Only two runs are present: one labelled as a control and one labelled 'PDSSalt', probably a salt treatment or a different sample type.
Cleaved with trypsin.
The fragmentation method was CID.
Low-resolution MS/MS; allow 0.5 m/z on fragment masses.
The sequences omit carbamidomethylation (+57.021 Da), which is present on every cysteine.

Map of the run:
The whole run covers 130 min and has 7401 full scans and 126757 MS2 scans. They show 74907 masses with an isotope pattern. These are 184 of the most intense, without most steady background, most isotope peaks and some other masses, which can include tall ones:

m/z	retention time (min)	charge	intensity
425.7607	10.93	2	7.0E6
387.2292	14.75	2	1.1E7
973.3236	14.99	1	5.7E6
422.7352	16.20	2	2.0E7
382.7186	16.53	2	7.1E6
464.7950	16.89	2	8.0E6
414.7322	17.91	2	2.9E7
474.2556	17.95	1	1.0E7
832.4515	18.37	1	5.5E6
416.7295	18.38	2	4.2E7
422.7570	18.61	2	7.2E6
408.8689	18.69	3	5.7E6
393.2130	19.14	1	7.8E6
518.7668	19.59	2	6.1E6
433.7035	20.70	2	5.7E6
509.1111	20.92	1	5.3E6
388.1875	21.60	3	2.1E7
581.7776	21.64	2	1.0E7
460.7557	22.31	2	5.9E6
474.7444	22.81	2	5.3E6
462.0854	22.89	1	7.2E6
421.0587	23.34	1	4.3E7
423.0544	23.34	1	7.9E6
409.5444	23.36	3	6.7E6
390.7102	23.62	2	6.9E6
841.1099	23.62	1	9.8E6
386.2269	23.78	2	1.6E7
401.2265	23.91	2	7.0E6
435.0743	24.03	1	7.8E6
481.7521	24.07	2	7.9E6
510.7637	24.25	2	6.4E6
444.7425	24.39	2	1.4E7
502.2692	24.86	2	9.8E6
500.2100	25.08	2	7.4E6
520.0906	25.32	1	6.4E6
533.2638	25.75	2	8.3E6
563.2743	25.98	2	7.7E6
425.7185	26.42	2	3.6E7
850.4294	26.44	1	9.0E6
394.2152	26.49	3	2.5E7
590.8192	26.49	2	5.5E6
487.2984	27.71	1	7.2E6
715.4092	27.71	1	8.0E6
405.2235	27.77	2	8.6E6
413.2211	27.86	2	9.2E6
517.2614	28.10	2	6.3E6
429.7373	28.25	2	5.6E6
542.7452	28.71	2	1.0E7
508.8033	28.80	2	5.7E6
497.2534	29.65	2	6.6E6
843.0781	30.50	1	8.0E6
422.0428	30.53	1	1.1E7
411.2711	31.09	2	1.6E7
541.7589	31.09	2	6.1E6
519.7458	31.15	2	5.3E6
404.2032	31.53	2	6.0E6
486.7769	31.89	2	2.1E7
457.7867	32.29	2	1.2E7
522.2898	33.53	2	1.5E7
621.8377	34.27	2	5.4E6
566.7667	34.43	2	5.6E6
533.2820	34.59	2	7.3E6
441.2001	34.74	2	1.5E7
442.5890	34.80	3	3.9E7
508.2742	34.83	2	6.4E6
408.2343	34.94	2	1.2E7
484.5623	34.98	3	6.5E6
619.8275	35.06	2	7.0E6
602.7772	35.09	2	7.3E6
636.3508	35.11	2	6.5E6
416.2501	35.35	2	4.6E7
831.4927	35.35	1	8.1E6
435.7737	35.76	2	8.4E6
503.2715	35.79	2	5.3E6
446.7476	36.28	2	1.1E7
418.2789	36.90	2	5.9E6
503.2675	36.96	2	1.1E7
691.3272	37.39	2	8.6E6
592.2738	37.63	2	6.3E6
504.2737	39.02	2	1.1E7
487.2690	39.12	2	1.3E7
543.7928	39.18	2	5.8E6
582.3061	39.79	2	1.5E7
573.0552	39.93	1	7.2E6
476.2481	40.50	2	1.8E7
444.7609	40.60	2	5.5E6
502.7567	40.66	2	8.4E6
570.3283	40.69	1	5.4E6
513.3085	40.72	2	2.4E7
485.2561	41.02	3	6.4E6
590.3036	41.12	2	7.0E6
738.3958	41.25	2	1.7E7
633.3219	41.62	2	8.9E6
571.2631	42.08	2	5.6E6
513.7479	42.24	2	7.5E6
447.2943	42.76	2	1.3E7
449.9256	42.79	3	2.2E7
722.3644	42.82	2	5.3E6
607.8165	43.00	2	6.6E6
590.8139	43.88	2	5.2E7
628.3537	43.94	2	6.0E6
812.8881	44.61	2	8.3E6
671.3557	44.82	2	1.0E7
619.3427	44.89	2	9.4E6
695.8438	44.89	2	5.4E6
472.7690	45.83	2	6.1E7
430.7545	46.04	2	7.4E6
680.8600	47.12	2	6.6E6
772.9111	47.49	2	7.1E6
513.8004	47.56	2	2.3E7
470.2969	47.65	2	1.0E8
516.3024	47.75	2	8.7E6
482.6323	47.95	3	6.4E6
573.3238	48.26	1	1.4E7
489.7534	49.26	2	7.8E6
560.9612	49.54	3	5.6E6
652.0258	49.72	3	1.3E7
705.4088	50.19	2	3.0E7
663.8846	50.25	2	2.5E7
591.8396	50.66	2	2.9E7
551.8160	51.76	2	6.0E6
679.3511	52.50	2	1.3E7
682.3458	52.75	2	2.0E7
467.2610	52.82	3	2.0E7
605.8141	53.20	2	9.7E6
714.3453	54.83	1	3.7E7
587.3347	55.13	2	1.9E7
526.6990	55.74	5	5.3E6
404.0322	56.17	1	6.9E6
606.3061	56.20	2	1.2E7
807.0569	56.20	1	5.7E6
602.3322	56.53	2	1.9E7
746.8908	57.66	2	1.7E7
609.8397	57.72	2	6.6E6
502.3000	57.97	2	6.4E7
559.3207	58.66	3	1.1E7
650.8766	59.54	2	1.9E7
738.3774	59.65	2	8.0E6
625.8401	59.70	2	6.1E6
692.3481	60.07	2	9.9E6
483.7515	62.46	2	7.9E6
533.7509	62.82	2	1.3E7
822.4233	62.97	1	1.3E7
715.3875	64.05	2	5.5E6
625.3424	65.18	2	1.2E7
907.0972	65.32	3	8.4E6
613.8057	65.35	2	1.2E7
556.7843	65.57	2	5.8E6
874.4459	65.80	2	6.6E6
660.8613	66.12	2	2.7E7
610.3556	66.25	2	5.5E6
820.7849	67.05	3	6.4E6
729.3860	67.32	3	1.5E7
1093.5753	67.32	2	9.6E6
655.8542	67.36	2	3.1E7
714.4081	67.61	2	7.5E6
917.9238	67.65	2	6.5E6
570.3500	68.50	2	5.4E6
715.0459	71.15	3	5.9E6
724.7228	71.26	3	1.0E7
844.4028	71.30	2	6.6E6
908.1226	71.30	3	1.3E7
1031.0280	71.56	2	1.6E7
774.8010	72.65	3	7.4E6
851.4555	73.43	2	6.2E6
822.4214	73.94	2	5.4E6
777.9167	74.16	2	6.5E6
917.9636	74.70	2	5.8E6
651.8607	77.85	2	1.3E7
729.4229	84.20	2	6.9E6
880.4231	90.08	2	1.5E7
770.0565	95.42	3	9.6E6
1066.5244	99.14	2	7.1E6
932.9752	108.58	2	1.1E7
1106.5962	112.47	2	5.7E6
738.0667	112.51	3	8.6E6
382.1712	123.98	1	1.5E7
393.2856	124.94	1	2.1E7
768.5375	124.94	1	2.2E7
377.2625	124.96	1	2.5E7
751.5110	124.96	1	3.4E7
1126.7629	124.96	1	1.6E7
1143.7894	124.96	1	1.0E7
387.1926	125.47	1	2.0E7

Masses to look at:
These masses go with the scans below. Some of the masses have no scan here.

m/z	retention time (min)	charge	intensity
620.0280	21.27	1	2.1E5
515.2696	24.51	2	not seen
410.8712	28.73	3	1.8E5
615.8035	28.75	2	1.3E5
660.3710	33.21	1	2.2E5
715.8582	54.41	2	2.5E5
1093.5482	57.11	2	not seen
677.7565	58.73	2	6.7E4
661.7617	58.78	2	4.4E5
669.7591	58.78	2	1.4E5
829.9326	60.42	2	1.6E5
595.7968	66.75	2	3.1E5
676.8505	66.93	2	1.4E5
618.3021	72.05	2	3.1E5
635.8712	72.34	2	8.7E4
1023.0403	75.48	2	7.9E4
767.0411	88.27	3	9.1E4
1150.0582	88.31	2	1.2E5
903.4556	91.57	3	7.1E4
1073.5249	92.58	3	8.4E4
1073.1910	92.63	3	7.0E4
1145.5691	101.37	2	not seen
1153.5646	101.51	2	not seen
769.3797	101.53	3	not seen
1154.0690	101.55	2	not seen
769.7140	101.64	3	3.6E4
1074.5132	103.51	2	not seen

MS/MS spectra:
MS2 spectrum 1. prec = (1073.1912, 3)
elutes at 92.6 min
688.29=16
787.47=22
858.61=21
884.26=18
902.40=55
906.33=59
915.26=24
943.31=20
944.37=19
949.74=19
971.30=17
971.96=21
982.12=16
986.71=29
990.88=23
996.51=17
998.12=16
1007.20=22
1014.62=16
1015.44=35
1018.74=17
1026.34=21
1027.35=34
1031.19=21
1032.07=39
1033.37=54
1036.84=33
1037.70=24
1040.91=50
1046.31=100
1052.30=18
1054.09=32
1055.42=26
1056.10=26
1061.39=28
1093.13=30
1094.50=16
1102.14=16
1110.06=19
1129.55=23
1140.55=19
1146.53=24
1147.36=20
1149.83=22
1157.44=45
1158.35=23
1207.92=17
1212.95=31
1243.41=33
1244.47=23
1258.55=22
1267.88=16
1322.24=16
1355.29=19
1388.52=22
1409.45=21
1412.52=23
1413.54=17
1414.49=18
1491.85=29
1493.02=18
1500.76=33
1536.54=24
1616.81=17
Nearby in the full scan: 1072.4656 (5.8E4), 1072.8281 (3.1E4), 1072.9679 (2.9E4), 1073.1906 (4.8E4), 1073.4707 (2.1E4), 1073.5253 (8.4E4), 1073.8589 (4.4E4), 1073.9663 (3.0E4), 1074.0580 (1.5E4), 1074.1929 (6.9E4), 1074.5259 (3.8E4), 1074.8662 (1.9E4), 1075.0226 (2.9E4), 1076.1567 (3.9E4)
Ion assignments: y6 688.29, y7 787.47, y8 902.40, b18-18^2+ 906.33, b9 943.31, b10-18 1026.34, b20-18^2+ or b10-17 1027.35, y19^2+ 1031.19, y9 1033.37, b20^2+ 1036.84, b21^2+ 1093.13, b11-17 1140.55, y10 1146.53, y10 isotope 1147.36, b11 1157.44, b11 isotope 1158.35, b12 1258.55, y12 1388.52, b28-18^2+ 1491.85, b28^2+ 1500.76, b29^2+ 1536.54
Likeliest peptide: MLQSPDGDVTITNDGATILELMDVDNQIAK
Probability correct: 90%

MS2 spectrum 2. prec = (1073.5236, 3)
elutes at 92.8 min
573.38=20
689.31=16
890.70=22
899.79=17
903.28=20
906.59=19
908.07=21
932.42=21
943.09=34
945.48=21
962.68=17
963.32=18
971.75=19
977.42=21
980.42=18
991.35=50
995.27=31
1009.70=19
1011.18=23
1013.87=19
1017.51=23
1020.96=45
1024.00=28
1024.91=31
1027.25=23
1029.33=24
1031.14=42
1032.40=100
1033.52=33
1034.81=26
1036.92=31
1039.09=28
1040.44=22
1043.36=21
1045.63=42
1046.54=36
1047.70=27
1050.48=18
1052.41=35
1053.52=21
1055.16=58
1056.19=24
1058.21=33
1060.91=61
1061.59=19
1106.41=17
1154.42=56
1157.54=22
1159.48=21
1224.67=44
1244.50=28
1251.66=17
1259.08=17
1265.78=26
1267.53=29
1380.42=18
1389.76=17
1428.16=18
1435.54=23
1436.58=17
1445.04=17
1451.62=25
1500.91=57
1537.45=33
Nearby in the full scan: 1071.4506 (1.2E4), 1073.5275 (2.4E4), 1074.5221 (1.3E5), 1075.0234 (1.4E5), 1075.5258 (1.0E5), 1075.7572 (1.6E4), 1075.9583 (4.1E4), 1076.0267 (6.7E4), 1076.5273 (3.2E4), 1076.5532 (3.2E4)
Ion assignments: y5 573.38, b18-18^2+ 906.59, y18^2+ 980.42, y19^2+ 1031.14, b20^2+ 1036.92, b11 1157.54, b24^2+ 1265.78, b28^2+ 1500.91
Likeliest peptide: MLQSPDGDVTITNDGATILELMDVDNQIAK at M+1
Probability correct: 50%
Next best: MLQSPDGDVTITNDGATILELMDVDN[+0.9840]QIAK, 5%
The 1 Da shift has two readings: isotope or deamidation.

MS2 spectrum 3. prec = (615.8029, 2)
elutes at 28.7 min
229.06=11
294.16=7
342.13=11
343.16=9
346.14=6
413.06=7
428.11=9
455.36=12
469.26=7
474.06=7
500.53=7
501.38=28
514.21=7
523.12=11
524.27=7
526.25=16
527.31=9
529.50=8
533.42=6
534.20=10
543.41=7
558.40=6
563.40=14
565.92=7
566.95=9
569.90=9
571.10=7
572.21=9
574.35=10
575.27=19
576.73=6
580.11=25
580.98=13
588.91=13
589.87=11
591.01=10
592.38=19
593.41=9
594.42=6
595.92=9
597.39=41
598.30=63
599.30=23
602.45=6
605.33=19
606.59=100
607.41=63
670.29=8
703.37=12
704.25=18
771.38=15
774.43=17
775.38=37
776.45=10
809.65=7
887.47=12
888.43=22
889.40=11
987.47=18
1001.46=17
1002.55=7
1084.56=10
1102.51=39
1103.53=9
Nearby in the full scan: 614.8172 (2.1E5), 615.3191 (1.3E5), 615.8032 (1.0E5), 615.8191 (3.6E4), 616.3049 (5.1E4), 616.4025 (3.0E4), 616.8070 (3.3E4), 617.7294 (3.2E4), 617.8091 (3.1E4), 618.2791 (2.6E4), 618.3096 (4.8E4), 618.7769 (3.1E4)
Ion assignments: y4 523.12, p-18^2+ 606.59, y5 670.29, y6 771.38, y8 987.47, b9 1084.56, y9 1102.51, y9 isotope 1103.53
Likeliest peptide: KDSETFTFQK
Probability correct: 90%

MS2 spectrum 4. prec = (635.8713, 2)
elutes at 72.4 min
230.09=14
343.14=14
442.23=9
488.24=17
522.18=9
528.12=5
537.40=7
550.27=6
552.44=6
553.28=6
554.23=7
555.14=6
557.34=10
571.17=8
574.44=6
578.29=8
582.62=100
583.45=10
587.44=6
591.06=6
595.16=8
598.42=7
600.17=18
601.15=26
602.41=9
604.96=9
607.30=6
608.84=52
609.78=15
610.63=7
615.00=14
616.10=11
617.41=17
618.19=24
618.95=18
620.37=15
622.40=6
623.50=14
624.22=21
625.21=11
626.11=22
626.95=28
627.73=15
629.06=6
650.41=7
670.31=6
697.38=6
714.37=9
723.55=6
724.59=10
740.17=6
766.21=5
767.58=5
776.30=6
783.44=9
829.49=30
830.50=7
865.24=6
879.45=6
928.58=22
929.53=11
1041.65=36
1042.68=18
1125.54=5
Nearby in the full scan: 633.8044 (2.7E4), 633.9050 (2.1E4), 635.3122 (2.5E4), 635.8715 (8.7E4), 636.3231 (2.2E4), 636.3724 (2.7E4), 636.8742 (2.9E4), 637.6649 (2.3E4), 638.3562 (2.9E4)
Ion assignments: b2 230.09, b3 343.14, b4 442.23, y4 488.24, b5 557.34, p-18^2+ 626.95, b6 670.31, y6-17 697.38, y6 714.37, b7 783.44, y7 829.49, y7 isotope 830.50, b8-18 879.45, y8 928.58, y8 isotope 929.53, y9 1041.65, y9 isotope 1042.68
Likeliest peptide: TQLVDILNNLK
Probability correct: 99%

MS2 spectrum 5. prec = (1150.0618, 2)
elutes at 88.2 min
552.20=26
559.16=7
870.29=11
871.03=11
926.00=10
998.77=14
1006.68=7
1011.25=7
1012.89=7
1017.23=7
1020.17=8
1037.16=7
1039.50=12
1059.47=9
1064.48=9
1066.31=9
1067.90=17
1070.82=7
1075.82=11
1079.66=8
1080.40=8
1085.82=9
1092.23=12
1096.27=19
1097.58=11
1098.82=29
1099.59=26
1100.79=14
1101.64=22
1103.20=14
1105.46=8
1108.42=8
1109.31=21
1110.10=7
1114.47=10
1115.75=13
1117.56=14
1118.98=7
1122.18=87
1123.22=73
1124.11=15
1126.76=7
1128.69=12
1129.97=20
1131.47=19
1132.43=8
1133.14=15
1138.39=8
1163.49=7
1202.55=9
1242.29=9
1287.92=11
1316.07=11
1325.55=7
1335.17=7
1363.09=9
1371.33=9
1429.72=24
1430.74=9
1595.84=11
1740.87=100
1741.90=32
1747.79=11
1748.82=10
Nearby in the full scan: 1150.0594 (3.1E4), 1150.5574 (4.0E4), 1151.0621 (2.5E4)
Ion assignments: y5 552.20, b5 559.16, b8 870.29, y15^2+ 871.03, y18-18^2+ 1011.25, y18^2+ 1020.17, y9 1039.50, b10-18 1079.66, b10-17 1080.40, y19^2+ 1085.82, b10 1097.58, y10 1202.55, y12 1429.72, y12 isotope 1430.74, y15 1740.87, y15 isotope 1741.90, b15 1747.79, b15 isotope 1748.82
Likeliest peptide: EMGLQPDVNLYNFLISTCGK
Probability correct: 90%

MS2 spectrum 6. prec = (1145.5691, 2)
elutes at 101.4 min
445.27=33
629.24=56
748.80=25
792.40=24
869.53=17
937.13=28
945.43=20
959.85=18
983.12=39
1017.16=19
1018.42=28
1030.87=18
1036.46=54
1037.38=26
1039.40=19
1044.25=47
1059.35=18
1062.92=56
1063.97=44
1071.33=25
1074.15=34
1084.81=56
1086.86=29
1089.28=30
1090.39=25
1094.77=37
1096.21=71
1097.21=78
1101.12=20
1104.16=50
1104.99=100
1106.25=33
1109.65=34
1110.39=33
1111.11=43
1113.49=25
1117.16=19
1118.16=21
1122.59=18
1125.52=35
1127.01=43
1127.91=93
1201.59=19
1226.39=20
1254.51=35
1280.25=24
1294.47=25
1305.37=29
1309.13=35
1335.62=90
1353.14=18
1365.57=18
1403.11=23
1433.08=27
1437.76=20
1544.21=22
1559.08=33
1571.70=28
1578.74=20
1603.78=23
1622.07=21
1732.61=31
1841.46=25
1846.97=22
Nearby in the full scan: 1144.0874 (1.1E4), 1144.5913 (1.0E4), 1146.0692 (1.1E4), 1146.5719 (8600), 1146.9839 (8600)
Ion assignments: y4 445.27, y6 629.24, y7 792.40, y9-18 1018.42, y9 1036.46, y9 isotope 1037.38, a10 1113.49, y19^2+ 1117.16, b11 1254.51, y12 1335.62, b15 1732.61
Likeliest peptide: GYEVIYMVDAIDEYAIGQLK
Probability correct: 60%
Next best: GYEVLYMVDAIDEYAIGQLK, 30%
The sequence fits with Ile and with Leu.

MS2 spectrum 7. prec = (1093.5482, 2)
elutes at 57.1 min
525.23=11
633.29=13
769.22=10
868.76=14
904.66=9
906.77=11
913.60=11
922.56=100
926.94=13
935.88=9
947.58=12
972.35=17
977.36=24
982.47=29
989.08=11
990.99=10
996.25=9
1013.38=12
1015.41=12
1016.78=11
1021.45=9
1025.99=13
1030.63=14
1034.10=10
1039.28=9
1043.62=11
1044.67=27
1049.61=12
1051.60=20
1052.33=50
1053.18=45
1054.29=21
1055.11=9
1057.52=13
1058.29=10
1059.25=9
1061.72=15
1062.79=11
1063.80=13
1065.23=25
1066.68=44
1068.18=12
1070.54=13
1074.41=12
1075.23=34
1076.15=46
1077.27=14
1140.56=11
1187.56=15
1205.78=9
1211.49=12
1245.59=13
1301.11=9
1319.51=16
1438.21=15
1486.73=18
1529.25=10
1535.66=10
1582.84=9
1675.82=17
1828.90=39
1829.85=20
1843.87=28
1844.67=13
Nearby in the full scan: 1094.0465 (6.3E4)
Ion assignments: y5 633.29, y15^2+ 922.56, b10 982.47, y17^2+ 1015.41, y18^2+ 1065.23, y9-17 1187.56, y10 1319.51, b14-18 1535.66, y13 1675.82, b16 1828.90, b16 isotope 1829.85, y15 1843.87, y15 isotope 1844.67
Likeliest peptide: GVSVPALDKDQQWEFQPNK
Probability correct: 99%

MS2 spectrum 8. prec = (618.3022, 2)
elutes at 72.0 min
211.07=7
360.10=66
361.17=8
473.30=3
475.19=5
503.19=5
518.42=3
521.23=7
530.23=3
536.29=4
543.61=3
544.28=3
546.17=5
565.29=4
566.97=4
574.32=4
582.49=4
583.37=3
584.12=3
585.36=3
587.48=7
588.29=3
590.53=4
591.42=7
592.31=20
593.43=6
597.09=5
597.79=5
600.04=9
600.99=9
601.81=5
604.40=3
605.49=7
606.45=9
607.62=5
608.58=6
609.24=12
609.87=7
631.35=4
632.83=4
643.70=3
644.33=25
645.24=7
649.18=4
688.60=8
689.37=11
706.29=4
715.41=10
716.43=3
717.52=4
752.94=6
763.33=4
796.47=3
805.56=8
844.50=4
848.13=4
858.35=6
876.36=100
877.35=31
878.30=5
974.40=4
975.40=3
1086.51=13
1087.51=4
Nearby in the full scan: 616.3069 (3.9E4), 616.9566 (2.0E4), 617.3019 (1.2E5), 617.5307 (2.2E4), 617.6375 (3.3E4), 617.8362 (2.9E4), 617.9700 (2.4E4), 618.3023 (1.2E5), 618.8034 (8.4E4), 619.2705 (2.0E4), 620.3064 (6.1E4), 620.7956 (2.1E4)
Ion assignments: b2-18 211.07, y3 360.10, y3 isotope 361.17, y4 473.30, b4-18 503.19, b4 521.23, y5 530.23, b5-18 574.32, b5 592.31, b5 isotope 593.43, p-18^2+ 609.24, b6-18 631.35, y7 644.33, y7 isotope 645.24, b7 706.29, y8 715.41, y8 isotope 716.43, b8 763.33, b9-18 858.35, b9 876.36, b9 isotope 877.35, b11 1086.51, b11 isotope 1087.51
Likeliest peptide: EVEYAGGGIPLM
Probability correct: 99%

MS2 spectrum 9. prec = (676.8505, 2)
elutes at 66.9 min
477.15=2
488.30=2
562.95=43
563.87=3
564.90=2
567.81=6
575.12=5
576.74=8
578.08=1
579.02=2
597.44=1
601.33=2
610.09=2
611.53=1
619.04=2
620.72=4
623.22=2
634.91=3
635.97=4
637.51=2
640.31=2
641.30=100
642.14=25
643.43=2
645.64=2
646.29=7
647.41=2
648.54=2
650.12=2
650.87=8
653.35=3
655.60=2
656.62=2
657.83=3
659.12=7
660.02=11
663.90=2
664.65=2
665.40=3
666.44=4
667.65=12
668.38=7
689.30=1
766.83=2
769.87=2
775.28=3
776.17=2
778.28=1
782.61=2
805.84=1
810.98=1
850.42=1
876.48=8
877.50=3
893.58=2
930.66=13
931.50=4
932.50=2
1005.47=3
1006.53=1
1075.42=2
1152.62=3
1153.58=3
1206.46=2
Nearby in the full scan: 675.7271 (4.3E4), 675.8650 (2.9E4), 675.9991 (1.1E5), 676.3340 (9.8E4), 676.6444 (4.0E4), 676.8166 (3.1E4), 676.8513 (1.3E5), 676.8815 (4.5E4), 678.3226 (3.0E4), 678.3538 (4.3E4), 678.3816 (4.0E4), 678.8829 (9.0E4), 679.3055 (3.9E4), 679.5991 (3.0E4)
Ion assignments: b4 477.15, y5 575.12, y10^2+ 576.74, y6 646.29, y6 isotope 647.41, p-18^2+ 667.65, y7 775.28, y7 isotope 776.17, y8 876.48, y8 isotope 877.50, y9 1005.47, y9 isotope 1006.53, y10 1152.62, y10 isotope 1153.58
Likeliest peptide: ISFETEASDLLK
Probability correct: 99%

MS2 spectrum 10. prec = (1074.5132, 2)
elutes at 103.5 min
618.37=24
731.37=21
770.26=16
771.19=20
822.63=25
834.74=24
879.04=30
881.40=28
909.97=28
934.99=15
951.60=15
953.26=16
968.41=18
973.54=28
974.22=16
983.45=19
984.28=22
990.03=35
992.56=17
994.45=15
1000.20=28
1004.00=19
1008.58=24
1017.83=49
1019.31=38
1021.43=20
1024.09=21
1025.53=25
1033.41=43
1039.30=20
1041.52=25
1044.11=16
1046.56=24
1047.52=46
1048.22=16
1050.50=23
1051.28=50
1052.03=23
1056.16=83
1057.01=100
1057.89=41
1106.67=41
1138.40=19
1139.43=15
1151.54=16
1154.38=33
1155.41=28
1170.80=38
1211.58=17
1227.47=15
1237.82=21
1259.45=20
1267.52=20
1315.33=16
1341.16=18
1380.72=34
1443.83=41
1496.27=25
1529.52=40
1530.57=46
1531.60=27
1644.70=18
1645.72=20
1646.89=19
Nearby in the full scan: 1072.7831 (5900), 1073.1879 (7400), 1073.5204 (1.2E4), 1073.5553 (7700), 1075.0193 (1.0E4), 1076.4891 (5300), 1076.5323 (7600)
Ion assignments: b5 618.37, y6 770.26, y17^2+ 1017.83, y10 1154.38, y10 isotope 1155.41, y13 1529.52, y13 isotope 1530.57, y14 1644.70, y14 isotope 1645.72
Likeliest peptide: LFEIDPDYTVLAFADMMR at M+1
Probability correct: 25%
Next best: IATCCTSSSGEPIENPIRR, 15%
The evidence is split between these peptides.

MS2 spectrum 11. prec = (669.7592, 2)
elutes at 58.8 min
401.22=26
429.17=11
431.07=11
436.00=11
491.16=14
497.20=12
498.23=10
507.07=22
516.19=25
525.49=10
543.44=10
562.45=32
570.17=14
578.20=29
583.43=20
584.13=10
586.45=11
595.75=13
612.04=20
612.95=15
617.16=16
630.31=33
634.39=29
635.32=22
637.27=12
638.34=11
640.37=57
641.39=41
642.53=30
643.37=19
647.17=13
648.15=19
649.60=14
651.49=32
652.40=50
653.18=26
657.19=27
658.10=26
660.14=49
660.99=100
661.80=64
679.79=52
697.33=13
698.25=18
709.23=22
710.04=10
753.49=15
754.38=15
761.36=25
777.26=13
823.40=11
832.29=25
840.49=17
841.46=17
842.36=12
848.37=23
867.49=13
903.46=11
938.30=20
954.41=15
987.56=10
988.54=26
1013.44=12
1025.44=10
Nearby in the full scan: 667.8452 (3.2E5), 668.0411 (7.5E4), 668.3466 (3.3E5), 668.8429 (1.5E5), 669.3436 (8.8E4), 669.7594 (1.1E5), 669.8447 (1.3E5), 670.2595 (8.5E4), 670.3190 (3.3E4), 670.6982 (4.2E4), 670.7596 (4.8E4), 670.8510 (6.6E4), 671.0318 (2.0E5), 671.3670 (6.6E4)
Ion assignments: y3 401.22, b3 436.00, b4 507.07, y4 516.19, b5 578.20, y10^2+ 583.43, y5 630.31, p-18^2+ 660.99, b6 709.23, b6 isotope 710.04, y6 761.36, y7 832.29, y8 903.46, b8 938.30
Likeliest peptide: [+42.0106]-MDM[+15.9949]AAMNDPER
Probability correct: 90%
Next best: [+42.0106]-M[+15.9949]DMAAMNDPER, 5%
Localization is not certain.

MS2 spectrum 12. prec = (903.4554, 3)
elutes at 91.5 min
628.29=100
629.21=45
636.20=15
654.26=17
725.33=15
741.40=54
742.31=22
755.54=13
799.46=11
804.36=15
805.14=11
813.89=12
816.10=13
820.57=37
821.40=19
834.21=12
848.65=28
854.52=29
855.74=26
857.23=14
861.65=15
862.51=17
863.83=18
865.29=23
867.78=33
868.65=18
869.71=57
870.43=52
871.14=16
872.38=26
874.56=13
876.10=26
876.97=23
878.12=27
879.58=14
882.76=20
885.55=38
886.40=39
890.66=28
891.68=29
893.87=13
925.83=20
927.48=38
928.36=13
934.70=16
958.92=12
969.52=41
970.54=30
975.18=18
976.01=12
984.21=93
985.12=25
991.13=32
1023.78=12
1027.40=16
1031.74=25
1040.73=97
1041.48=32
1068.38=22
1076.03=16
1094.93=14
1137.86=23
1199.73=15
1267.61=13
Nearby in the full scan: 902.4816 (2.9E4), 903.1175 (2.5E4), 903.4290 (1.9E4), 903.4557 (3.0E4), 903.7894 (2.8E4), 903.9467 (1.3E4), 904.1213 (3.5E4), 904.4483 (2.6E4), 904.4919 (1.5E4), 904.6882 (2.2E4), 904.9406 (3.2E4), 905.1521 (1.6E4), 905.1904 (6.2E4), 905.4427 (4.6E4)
Ion assignments: y6 628.29, y6 isotope 629.21, y7 741.40, y7 isotope 742.31, b14^2+ 820.57, y8 854.52, b15^2+ 869.71, b16^2+ 927.48, y9 969.52, y9 isotope 970.54, b17^2+ 984.21, b18^2+ 1040.73, y11 1199.73
Likeliest peptide: VMSDYGYSIEHILMVDIIPDAAVR at M+1
Probability correct: 90%

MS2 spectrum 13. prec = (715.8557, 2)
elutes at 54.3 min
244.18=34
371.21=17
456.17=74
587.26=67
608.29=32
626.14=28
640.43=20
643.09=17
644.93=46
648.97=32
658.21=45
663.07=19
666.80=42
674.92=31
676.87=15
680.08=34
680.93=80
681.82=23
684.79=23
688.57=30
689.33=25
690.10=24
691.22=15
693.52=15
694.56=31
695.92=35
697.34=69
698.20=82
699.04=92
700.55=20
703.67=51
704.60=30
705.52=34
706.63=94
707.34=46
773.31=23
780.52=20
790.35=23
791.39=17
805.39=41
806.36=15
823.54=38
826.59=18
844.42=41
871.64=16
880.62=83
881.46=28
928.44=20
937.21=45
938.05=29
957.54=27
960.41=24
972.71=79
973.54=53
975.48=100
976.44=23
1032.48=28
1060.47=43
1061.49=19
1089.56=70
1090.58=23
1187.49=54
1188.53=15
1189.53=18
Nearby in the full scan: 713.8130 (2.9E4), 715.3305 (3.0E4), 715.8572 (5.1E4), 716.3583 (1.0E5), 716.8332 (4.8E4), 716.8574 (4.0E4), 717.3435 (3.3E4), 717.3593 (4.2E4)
Ion assignments: y2 244.18, a6 371.21, b7 or y4 456.17, y5 587.26, b9-18 608.29, y14^2+ 644.93, y6 658.21, p-18^2+ 706.63, b10 773.31, y7 805.39, y7 isotope 806.36, b11 844.42, b12-18 or y9-18 957.54, y9 975.48, y9 isotope 976.44, y10 1032.48, y11 1089.56, y11 isotope 1090.58, b14 1187.49, b14 isotope 1188.53
Likeliest peptide: AAAGAGGGLFAMPDPK
Probability correct: 99%

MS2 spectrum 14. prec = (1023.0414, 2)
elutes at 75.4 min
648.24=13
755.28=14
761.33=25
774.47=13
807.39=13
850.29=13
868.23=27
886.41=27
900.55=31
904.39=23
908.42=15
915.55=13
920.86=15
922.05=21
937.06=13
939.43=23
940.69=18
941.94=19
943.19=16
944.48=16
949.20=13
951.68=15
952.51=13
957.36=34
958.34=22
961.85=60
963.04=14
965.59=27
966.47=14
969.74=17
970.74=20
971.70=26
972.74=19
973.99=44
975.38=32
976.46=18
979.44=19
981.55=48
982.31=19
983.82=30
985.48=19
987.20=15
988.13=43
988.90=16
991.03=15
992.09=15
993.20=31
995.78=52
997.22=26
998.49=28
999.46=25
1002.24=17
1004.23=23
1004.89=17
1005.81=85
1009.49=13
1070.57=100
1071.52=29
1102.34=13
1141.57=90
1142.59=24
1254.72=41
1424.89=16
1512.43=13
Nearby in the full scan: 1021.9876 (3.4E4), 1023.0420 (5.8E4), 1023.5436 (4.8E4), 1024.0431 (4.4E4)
Ion assignments: y6 648.24, y7 761.33, b11-18 886.41, b11 904.39, b12 975.38, b12 isotope 976.46, y10 1070.57, y10 isotope 1071.52, y11 1141.57, y11 isotope 1142.59, y12 1254.72, y14 1424.89
Likeliest peptide: GGSSGSTSGLLAPLVLSDDLAK
Probability correct: 99%

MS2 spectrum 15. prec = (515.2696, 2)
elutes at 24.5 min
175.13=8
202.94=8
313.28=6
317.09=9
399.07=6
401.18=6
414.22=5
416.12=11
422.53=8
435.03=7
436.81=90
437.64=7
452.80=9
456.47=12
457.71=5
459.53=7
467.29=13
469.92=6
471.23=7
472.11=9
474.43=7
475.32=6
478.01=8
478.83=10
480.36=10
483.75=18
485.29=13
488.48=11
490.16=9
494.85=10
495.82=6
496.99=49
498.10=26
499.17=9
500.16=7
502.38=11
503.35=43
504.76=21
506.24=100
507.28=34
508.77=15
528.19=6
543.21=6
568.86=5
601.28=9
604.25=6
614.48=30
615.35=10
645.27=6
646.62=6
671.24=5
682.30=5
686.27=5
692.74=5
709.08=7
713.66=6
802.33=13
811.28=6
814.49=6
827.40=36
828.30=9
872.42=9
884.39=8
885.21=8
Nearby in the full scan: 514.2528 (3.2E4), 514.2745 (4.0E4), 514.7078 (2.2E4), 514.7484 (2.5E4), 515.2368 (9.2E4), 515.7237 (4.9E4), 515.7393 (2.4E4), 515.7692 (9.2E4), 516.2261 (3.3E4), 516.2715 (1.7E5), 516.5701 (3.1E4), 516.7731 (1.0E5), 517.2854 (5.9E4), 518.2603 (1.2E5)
Ion assignments: y1 or a2 175.13, b2 202.94, b3 317.09, b4-17 399.07, b4 416.12, y4 456.47, y9^2+ 472.11, b5-18 485.29, b5 503.35, p-18^2+ 506.24, y6 614.48, y6 isotope 615.35, b7 645.27, y7 713.66, y8 827.40, y8 isotope 828.30
Likeliest peptide: SDNVSAAPIR
Probability correct: 99%

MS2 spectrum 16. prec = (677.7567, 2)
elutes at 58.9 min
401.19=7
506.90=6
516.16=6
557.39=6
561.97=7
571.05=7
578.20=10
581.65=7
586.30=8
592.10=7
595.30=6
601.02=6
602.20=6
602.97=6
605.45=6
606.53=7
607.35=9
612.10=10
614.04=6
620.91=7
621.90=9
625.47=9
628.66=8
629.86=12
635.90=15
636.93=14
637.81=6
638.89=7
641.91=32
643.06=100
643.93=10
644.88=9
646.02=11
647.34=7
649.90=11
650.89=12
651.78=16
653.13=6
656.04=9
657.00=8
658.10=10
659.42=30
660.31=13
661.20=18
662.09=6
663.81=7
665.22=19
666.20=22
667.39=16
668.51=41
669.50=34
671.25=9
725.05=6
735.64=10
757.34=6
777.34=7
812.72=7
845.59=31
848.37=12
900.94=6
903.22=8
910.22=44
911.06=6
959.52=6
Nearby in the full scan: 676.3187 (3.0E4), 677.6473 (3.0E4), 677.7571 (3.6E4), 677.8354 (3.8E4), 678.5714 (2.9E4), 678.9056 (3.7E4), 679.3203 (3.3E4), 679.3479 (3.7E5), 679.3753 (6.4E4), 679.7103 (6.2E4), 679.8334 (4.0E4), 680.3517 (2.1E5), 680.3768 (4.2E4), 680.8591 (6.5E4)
Relative to scan 11, this peptide measures about 16.00 Da heavier. Recurring here: scan 11's b5, y3 and y4. Shifted by that mass: that scan's y6 to 777.34, y7 to 848.37.
Ion assignments: y3 401.19, y4 516.16, b5 578.20, p-18^2+ 668.51, y6 777.34, y7 848.37
Likeliest peptide: [+42.0106]-MDM[+15.9949]AAM[+15.9949]NDPER
Probability correct: 50%
Next best: [+42.0106]-M[+15.9949]DMAAM[+15.9949]NDPER, 35%
Localization is not certain.

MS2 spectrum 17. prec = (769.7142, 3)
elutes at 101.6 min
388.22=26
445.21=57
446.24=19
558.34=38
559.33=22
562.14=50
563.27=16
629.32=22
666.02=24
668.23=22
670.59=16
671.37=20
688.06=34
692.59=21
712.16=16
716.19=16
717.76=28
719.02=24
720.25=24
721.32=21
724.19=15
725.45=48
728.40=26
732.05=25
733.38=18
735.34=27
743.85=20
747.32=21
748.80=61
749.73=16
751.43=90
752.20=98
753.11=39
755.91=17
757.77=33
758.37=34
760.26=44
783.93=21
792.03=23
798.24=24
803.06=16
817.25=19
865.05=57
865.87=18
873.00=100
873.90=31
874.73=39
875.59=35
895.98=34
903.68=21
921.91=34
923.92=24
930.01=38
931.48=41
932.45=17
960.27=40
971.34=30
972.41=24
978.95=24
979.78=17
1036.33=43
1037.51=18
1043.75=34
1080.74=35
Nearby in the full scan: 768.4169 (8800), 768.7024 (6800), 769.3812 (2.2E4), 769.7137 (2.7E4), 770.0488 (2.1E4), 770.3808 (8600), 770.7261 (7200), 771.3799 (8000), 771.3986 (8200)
Ion assignments: y3 388.22, y4 445.21, y4 isotope 446.24, y5 558.34, b5 562.14, b5 isotope 563.27, y6 629.32, y12^2+ 668.23, y13^2+ 717.76, b6 725.45, b13^2+ 757.77, y15^2+ 873.00, b15^2+ 874.73, b16^2+ 931.48, b17^2+ 960.27, b8 971.34, b8 isotope 972.41, y17^2+ 978.95, y9 1036.33, y9 isotope 1037.51, y18^2+ 1043.75, b19^2+ 1080.74
Likeliest peptide: GYEVIYM[+15.9949]VDAIDEYAIGQLK at M+1
Probability correct: 80%
Next best: GYEVLYM[+15.9949]VDAIDEYAIGQLK at M+1, 20%
The sequence fits with Ile and with Leu.

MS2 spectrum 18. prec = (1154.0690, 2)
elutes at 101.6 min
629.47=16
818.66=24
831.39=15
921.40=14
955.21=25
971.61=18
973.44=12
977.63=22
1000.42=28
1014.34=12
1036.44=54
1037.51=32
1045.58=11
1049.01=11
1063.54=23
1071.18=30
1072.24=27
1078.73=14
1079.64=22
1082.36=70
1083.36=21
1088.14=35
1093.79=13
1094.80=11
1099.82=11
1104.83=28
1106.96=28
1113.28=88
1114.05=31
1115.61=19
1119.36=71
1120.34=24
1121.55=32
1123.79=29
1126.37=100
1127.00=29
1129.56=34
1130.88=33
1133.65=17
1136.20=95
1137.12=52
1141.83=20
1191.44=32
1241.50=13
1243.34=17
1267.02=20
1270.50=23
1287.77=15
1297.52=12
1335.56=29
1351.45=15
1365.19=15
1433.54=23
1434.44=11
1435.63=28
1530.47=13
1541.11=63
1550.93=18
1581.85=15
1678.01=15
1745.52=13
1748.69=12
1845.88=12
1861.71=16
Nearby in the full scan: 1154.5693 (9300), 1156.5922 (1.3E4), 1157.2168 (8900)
Ion assignments: y6 629.47, y8 921.40, b8 971.61, y9 1036.44, y9 isotope 1037.51, b11 1270.50, y12 1335.56, y14 1581.85, b15 1748.69, b16 1861.71
Likeliest peptide: GYEVIYM[+15.9949]VDAIDEYAIGQLK at M+1
Probability correct: 50%
Next best: GYEVLYM[+15.9949]VDAIDEYAIGQLK at M+1, 10%
The sequence fits with Ile and with Leu.

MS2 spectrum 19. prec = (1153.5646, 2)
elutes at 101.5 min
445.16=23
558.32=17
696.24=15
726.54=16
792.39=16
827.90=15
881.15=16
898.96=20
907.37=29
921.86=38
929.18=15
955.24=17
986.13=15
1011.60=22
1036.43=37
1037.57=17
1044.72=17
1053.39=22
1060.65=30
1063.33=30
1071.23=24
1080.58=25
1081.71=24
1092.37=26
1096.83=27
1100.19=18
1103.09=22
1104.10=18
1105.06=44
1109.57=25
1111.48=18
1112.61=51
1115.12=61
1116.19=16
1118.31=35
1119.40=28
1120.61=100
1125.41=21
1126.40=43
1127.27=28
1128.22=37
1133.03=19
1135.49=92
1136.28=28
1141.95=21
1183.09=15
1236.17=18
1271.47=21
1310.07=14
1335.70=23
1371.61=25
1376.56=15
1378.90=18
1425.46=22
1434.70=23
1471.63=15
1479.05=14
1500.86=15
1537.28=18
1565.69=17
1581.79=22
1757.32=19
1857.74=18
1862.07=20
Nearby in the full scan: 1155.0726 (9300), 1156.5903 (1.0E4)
Ion assignments: y4 445.16, y5 558.32, y7 792.39, y9 1036.43, y9 isotope 1037.57, y12 1335.70, y13 1434.70, y14 1581.79, y16 1857.74
Likeliest peptide: GYEVIYM[+15.9949]VDAIDEYAIGQLK
Probability correct: 60%
Next best: GYEVLYM[+15.9949]VDAIDEYAIGQLK, 30%
The sequence fits with Ile and with Leu.

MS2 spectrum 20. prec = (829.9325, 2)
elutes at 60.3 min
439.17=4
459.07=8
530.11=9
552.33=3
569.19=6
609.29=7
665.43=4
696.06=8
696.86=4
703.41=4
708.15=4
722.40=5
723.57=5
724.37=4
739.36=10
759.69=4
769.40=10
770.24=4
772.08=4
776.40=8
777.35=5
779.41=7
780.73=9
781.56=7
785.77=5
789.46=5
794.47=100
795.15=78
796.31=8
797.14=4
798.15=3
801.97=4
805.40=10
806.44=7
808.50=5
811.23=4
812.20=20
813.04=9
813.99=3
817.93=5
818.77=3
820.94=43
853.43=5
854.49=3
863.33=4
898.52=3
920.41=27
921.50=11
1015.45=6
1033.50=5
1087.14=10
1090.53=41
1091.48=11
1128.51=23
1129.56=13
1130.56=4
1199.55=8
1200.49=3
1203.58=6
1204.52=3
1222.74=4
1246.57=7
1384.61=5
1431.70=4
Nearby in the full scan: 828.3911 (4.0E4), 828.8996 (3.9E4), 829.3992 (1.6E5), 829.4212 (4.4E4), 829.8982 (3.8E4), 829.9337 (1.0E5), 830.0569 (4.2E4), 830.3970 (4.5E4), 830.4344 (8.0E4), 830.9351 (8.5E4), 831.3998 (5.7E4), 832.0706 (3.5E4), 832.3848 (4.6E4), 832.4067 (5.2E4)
Ion assignments: b4-17 439.17, b5-17 552.33, b5 569.19, b6-17 609.29, b7-17 722.40, b7 739.36, y7 776.40, b8-17 779.41, p-18^2+ 820.94, y8 863.33, y9 920.41, y9 isotope 921.50, y10-18 1015.45, y10 1033.50, y11 1090.53, y11 isotope 1091.48, a12 1128.51, y12 1203.58, y12 isotope 1204.52, b14 1384.61, y14 1431.70
Likeliest peptide: QVDLIGLGSGSELDQK
Probability correct: 99%

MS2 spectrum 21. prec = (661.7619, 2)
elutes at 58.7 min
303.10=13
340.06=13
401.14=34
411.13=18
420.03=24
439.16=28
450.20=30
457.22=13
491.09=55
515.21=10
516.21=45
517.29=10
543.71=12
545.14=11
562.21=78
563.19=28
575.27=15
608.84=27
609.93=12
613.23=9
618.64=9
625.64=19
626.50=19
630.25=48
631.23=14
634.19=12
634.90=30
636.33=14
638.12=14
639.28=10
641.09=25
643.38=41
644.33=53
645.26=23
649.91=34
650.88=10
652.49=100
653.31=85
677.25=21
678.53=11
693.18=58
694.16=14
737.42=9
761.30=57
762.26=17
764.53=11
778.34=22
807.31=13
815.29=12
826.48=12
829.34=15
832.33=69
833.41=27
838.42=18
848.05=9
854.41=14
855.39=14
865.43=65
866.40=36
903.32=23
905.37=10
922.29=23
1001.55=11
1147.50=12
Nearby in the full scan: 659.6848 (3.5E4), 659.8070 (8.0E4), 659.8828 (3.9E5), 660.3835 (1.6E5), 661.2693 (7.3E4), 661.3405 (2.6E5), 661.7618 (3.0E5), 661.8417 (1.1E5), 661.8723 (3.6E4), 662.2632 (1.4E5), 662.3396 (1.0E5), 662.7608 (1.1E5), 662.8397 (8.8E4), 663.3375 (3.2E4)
Against scan 11, this peptide measures about 15.99 Da lighter. Shared peaks include that scan's y3, y4, y5, y6, y7 and y8. Shifted by that mass: that scan's b3 to 420.03, b4 to 491.09, b5 to 562.21, b6 to 693.18, b8 to 922.29.
Ion assignments: y3 401.14, b3 420.03, b4 491.09, y4 516.21, y4 isotope 517.29, b5 562.21, b5 isotope 563.19, y10^2+ 575.27, y5-17 613.23, y5 630.25, y5 isotope 631.23, p-18^2+ 652.49, b6 693.18, b6 isotope 694.16, y6 761.30, y6 isotope 762.26, b7 807.31, y7-17 815.29, y7 832.33, y7 isotope 833.41, y8 903.32, b8 922.29
Likeliest peptide: [+42.0106]-MDMAAMNDPER
Probability correct: 99%

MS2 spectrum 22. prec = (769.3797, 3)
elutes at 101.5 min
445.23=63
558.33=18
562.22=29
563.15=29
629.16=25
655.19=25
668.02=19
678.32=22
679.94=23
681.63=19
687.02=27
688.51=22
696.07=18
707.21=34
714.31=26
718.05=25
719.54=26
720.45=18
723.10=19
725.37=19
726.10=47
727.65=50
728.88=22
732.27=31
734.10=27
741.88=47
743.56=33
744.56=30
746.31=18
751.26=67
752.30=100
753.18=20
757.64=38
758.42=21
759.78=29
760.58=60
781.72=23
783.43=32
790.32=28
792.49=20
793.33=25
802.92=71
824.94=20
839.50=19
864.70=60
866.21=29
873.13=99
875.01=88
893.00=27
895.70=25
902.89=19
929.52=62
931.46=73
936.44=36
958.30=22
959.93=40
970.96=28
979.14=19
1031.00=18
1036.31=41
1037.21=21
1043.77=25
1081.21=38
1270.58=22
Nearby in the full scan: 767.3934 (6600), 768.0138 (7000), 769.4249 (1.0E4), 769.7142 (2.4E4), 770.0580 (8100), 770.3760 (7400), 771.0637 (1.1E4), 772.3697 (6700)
Ion assignments: y4 445.23, y5 558.33, b5 562.22, y6 629.16, y13^2+ 718.05, b6 725.37, b13^2+ 757.64, y7 792.49, b14^2+ 839.50, y15^2+ 873.13, b15^2+ 875.01, y16^2+ 929.52, b16^2+ 931.46, b17^2+ 959.93, y17^2+ 979.14, y9 1036.31, y9 isotope 1037.21, y18^2+ 1043.77, b11 1270.58
Likeliest peptide: GYEVIYM[+15.9949]VDAIDEYAIGQLK
Probability correct: 65%
Next best: GYEVLYM[+15.9949]VDAIDEYAIGQLK, 30%
The sequence fits with Ile and with Leu.

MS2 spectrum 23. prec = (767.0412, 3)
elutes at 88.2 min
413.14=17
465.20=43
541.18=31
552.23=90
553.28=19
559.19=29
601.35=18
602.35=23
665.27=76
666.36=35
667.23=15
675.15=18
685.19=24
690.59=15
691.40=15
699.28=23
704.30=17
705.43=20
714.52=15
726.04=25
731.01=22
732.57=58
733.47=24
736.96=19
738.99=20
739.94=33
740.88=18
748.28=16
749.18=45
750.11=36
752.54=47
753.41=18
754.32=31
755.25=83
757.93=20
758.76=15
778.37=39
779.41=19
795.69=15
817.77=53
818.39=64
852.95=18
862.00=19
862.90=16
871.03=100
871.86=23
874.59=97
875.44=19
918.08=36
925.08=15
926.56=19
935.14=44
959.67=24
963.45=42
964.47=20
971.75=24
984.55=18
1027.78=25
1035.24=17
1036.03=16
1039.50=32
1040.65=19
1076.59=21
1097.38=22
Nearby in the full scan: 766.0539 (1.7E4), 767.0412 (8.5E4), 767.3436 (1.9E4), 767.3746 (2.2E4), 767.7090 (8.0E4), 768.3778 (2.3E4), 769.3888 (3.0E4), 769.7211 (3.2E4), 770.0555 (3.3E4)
Same neutral mass as scan 5, at another charge and at about the same time. The peaks in common include scan 5's b5, y5, y9 and y15^2+.
Ion assignments: b4-18 413.14, y4 465.20, b5-18 541.18, y5 552.23, y5 isotope 553.28, b5 559.19, y6 665.27, y6 isotope 666.36, b13-18^2+ 752.54, b7-17 754.32, y7 778.37, y7 isotope 779.41, b14^2+ 818.39, y15^2+ 871.03, b15^2+ 874.59, b16^2+ 918.08, y16^2+ 935.14, b9 984.55, y9 1039.50, y9 isotope 1040.65
Likeliest peptide: EMGLQPDVNLYNFLISTCGK
Probability correct: 99%

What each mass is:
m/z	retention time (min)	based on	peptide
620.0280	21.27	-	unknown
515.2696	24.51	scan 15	SDNVSAAPIR
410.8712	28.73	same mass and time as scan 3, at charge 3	KDSETFTFQK
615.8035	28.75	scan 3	KDSETFTFQK
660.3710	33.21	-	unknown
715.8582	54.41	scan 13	AAAGAGGGLFAMPDPK
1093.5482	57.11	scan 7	GVSVPALDKDQQWEFQPNK
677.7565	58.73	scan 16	[+42.0106]-MDM[+15.9949]AAM[+15.9949]NDPER (site uncertain)
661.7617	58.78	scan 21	[+42.0106]-MDMAAMNDPER
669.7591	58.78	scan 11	[+42.0106]-MDM[+15.9949]AAMNDPER (site uncertain)
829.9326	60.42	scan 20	QVDLIGLGSGSELDQK
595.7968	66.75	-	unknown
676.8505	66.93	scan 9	ISFETEASDLLK
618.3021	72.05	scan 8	EVEYAGGGIPLM
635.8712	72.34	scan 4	TQLVDILNNLK
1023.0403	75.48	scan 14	GGSSGSTSGLLAPLVLSDDLAK
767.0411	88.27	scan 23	EMGLQPDVNLYNFLISTCGK
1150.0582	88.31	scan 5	EMGLQPDVNLYNFLISTCGK
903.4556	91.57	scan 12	VMSDYGYSIEHILMVDIIPDAAVR at M+1
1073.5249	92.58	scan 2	MLQSPDGDVTITNDGATILELMDVDNQIAK at M+1 (uncertain)
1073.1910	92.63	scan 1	MLQSPDGDVTITNDGATILELMDVDNQIAK
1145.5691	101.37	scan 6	GYEVIYMVDAIDEYAIGQLK (I or L uncertain)
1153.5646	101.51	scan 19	GYEVIYM[+15.9949]VDAIDEYAIGQLK (I or L uncertain)
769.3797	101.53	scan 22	GYEVIYM[+15.9949]VDAIDEYAIGQLK (I or L uncertain)
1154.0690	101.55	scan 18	GYEVIYM[+15.9949]VDAIDEYAIGQLK at M+1 (uncertain)
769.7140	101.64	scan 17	GYEVIYM[+15.9949]VDAIDEYAIGQLK at M+1 (I or L uncertain)
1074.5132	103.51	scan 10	LFEIDPDYTVLAFADMMR at M+1 (only a guess)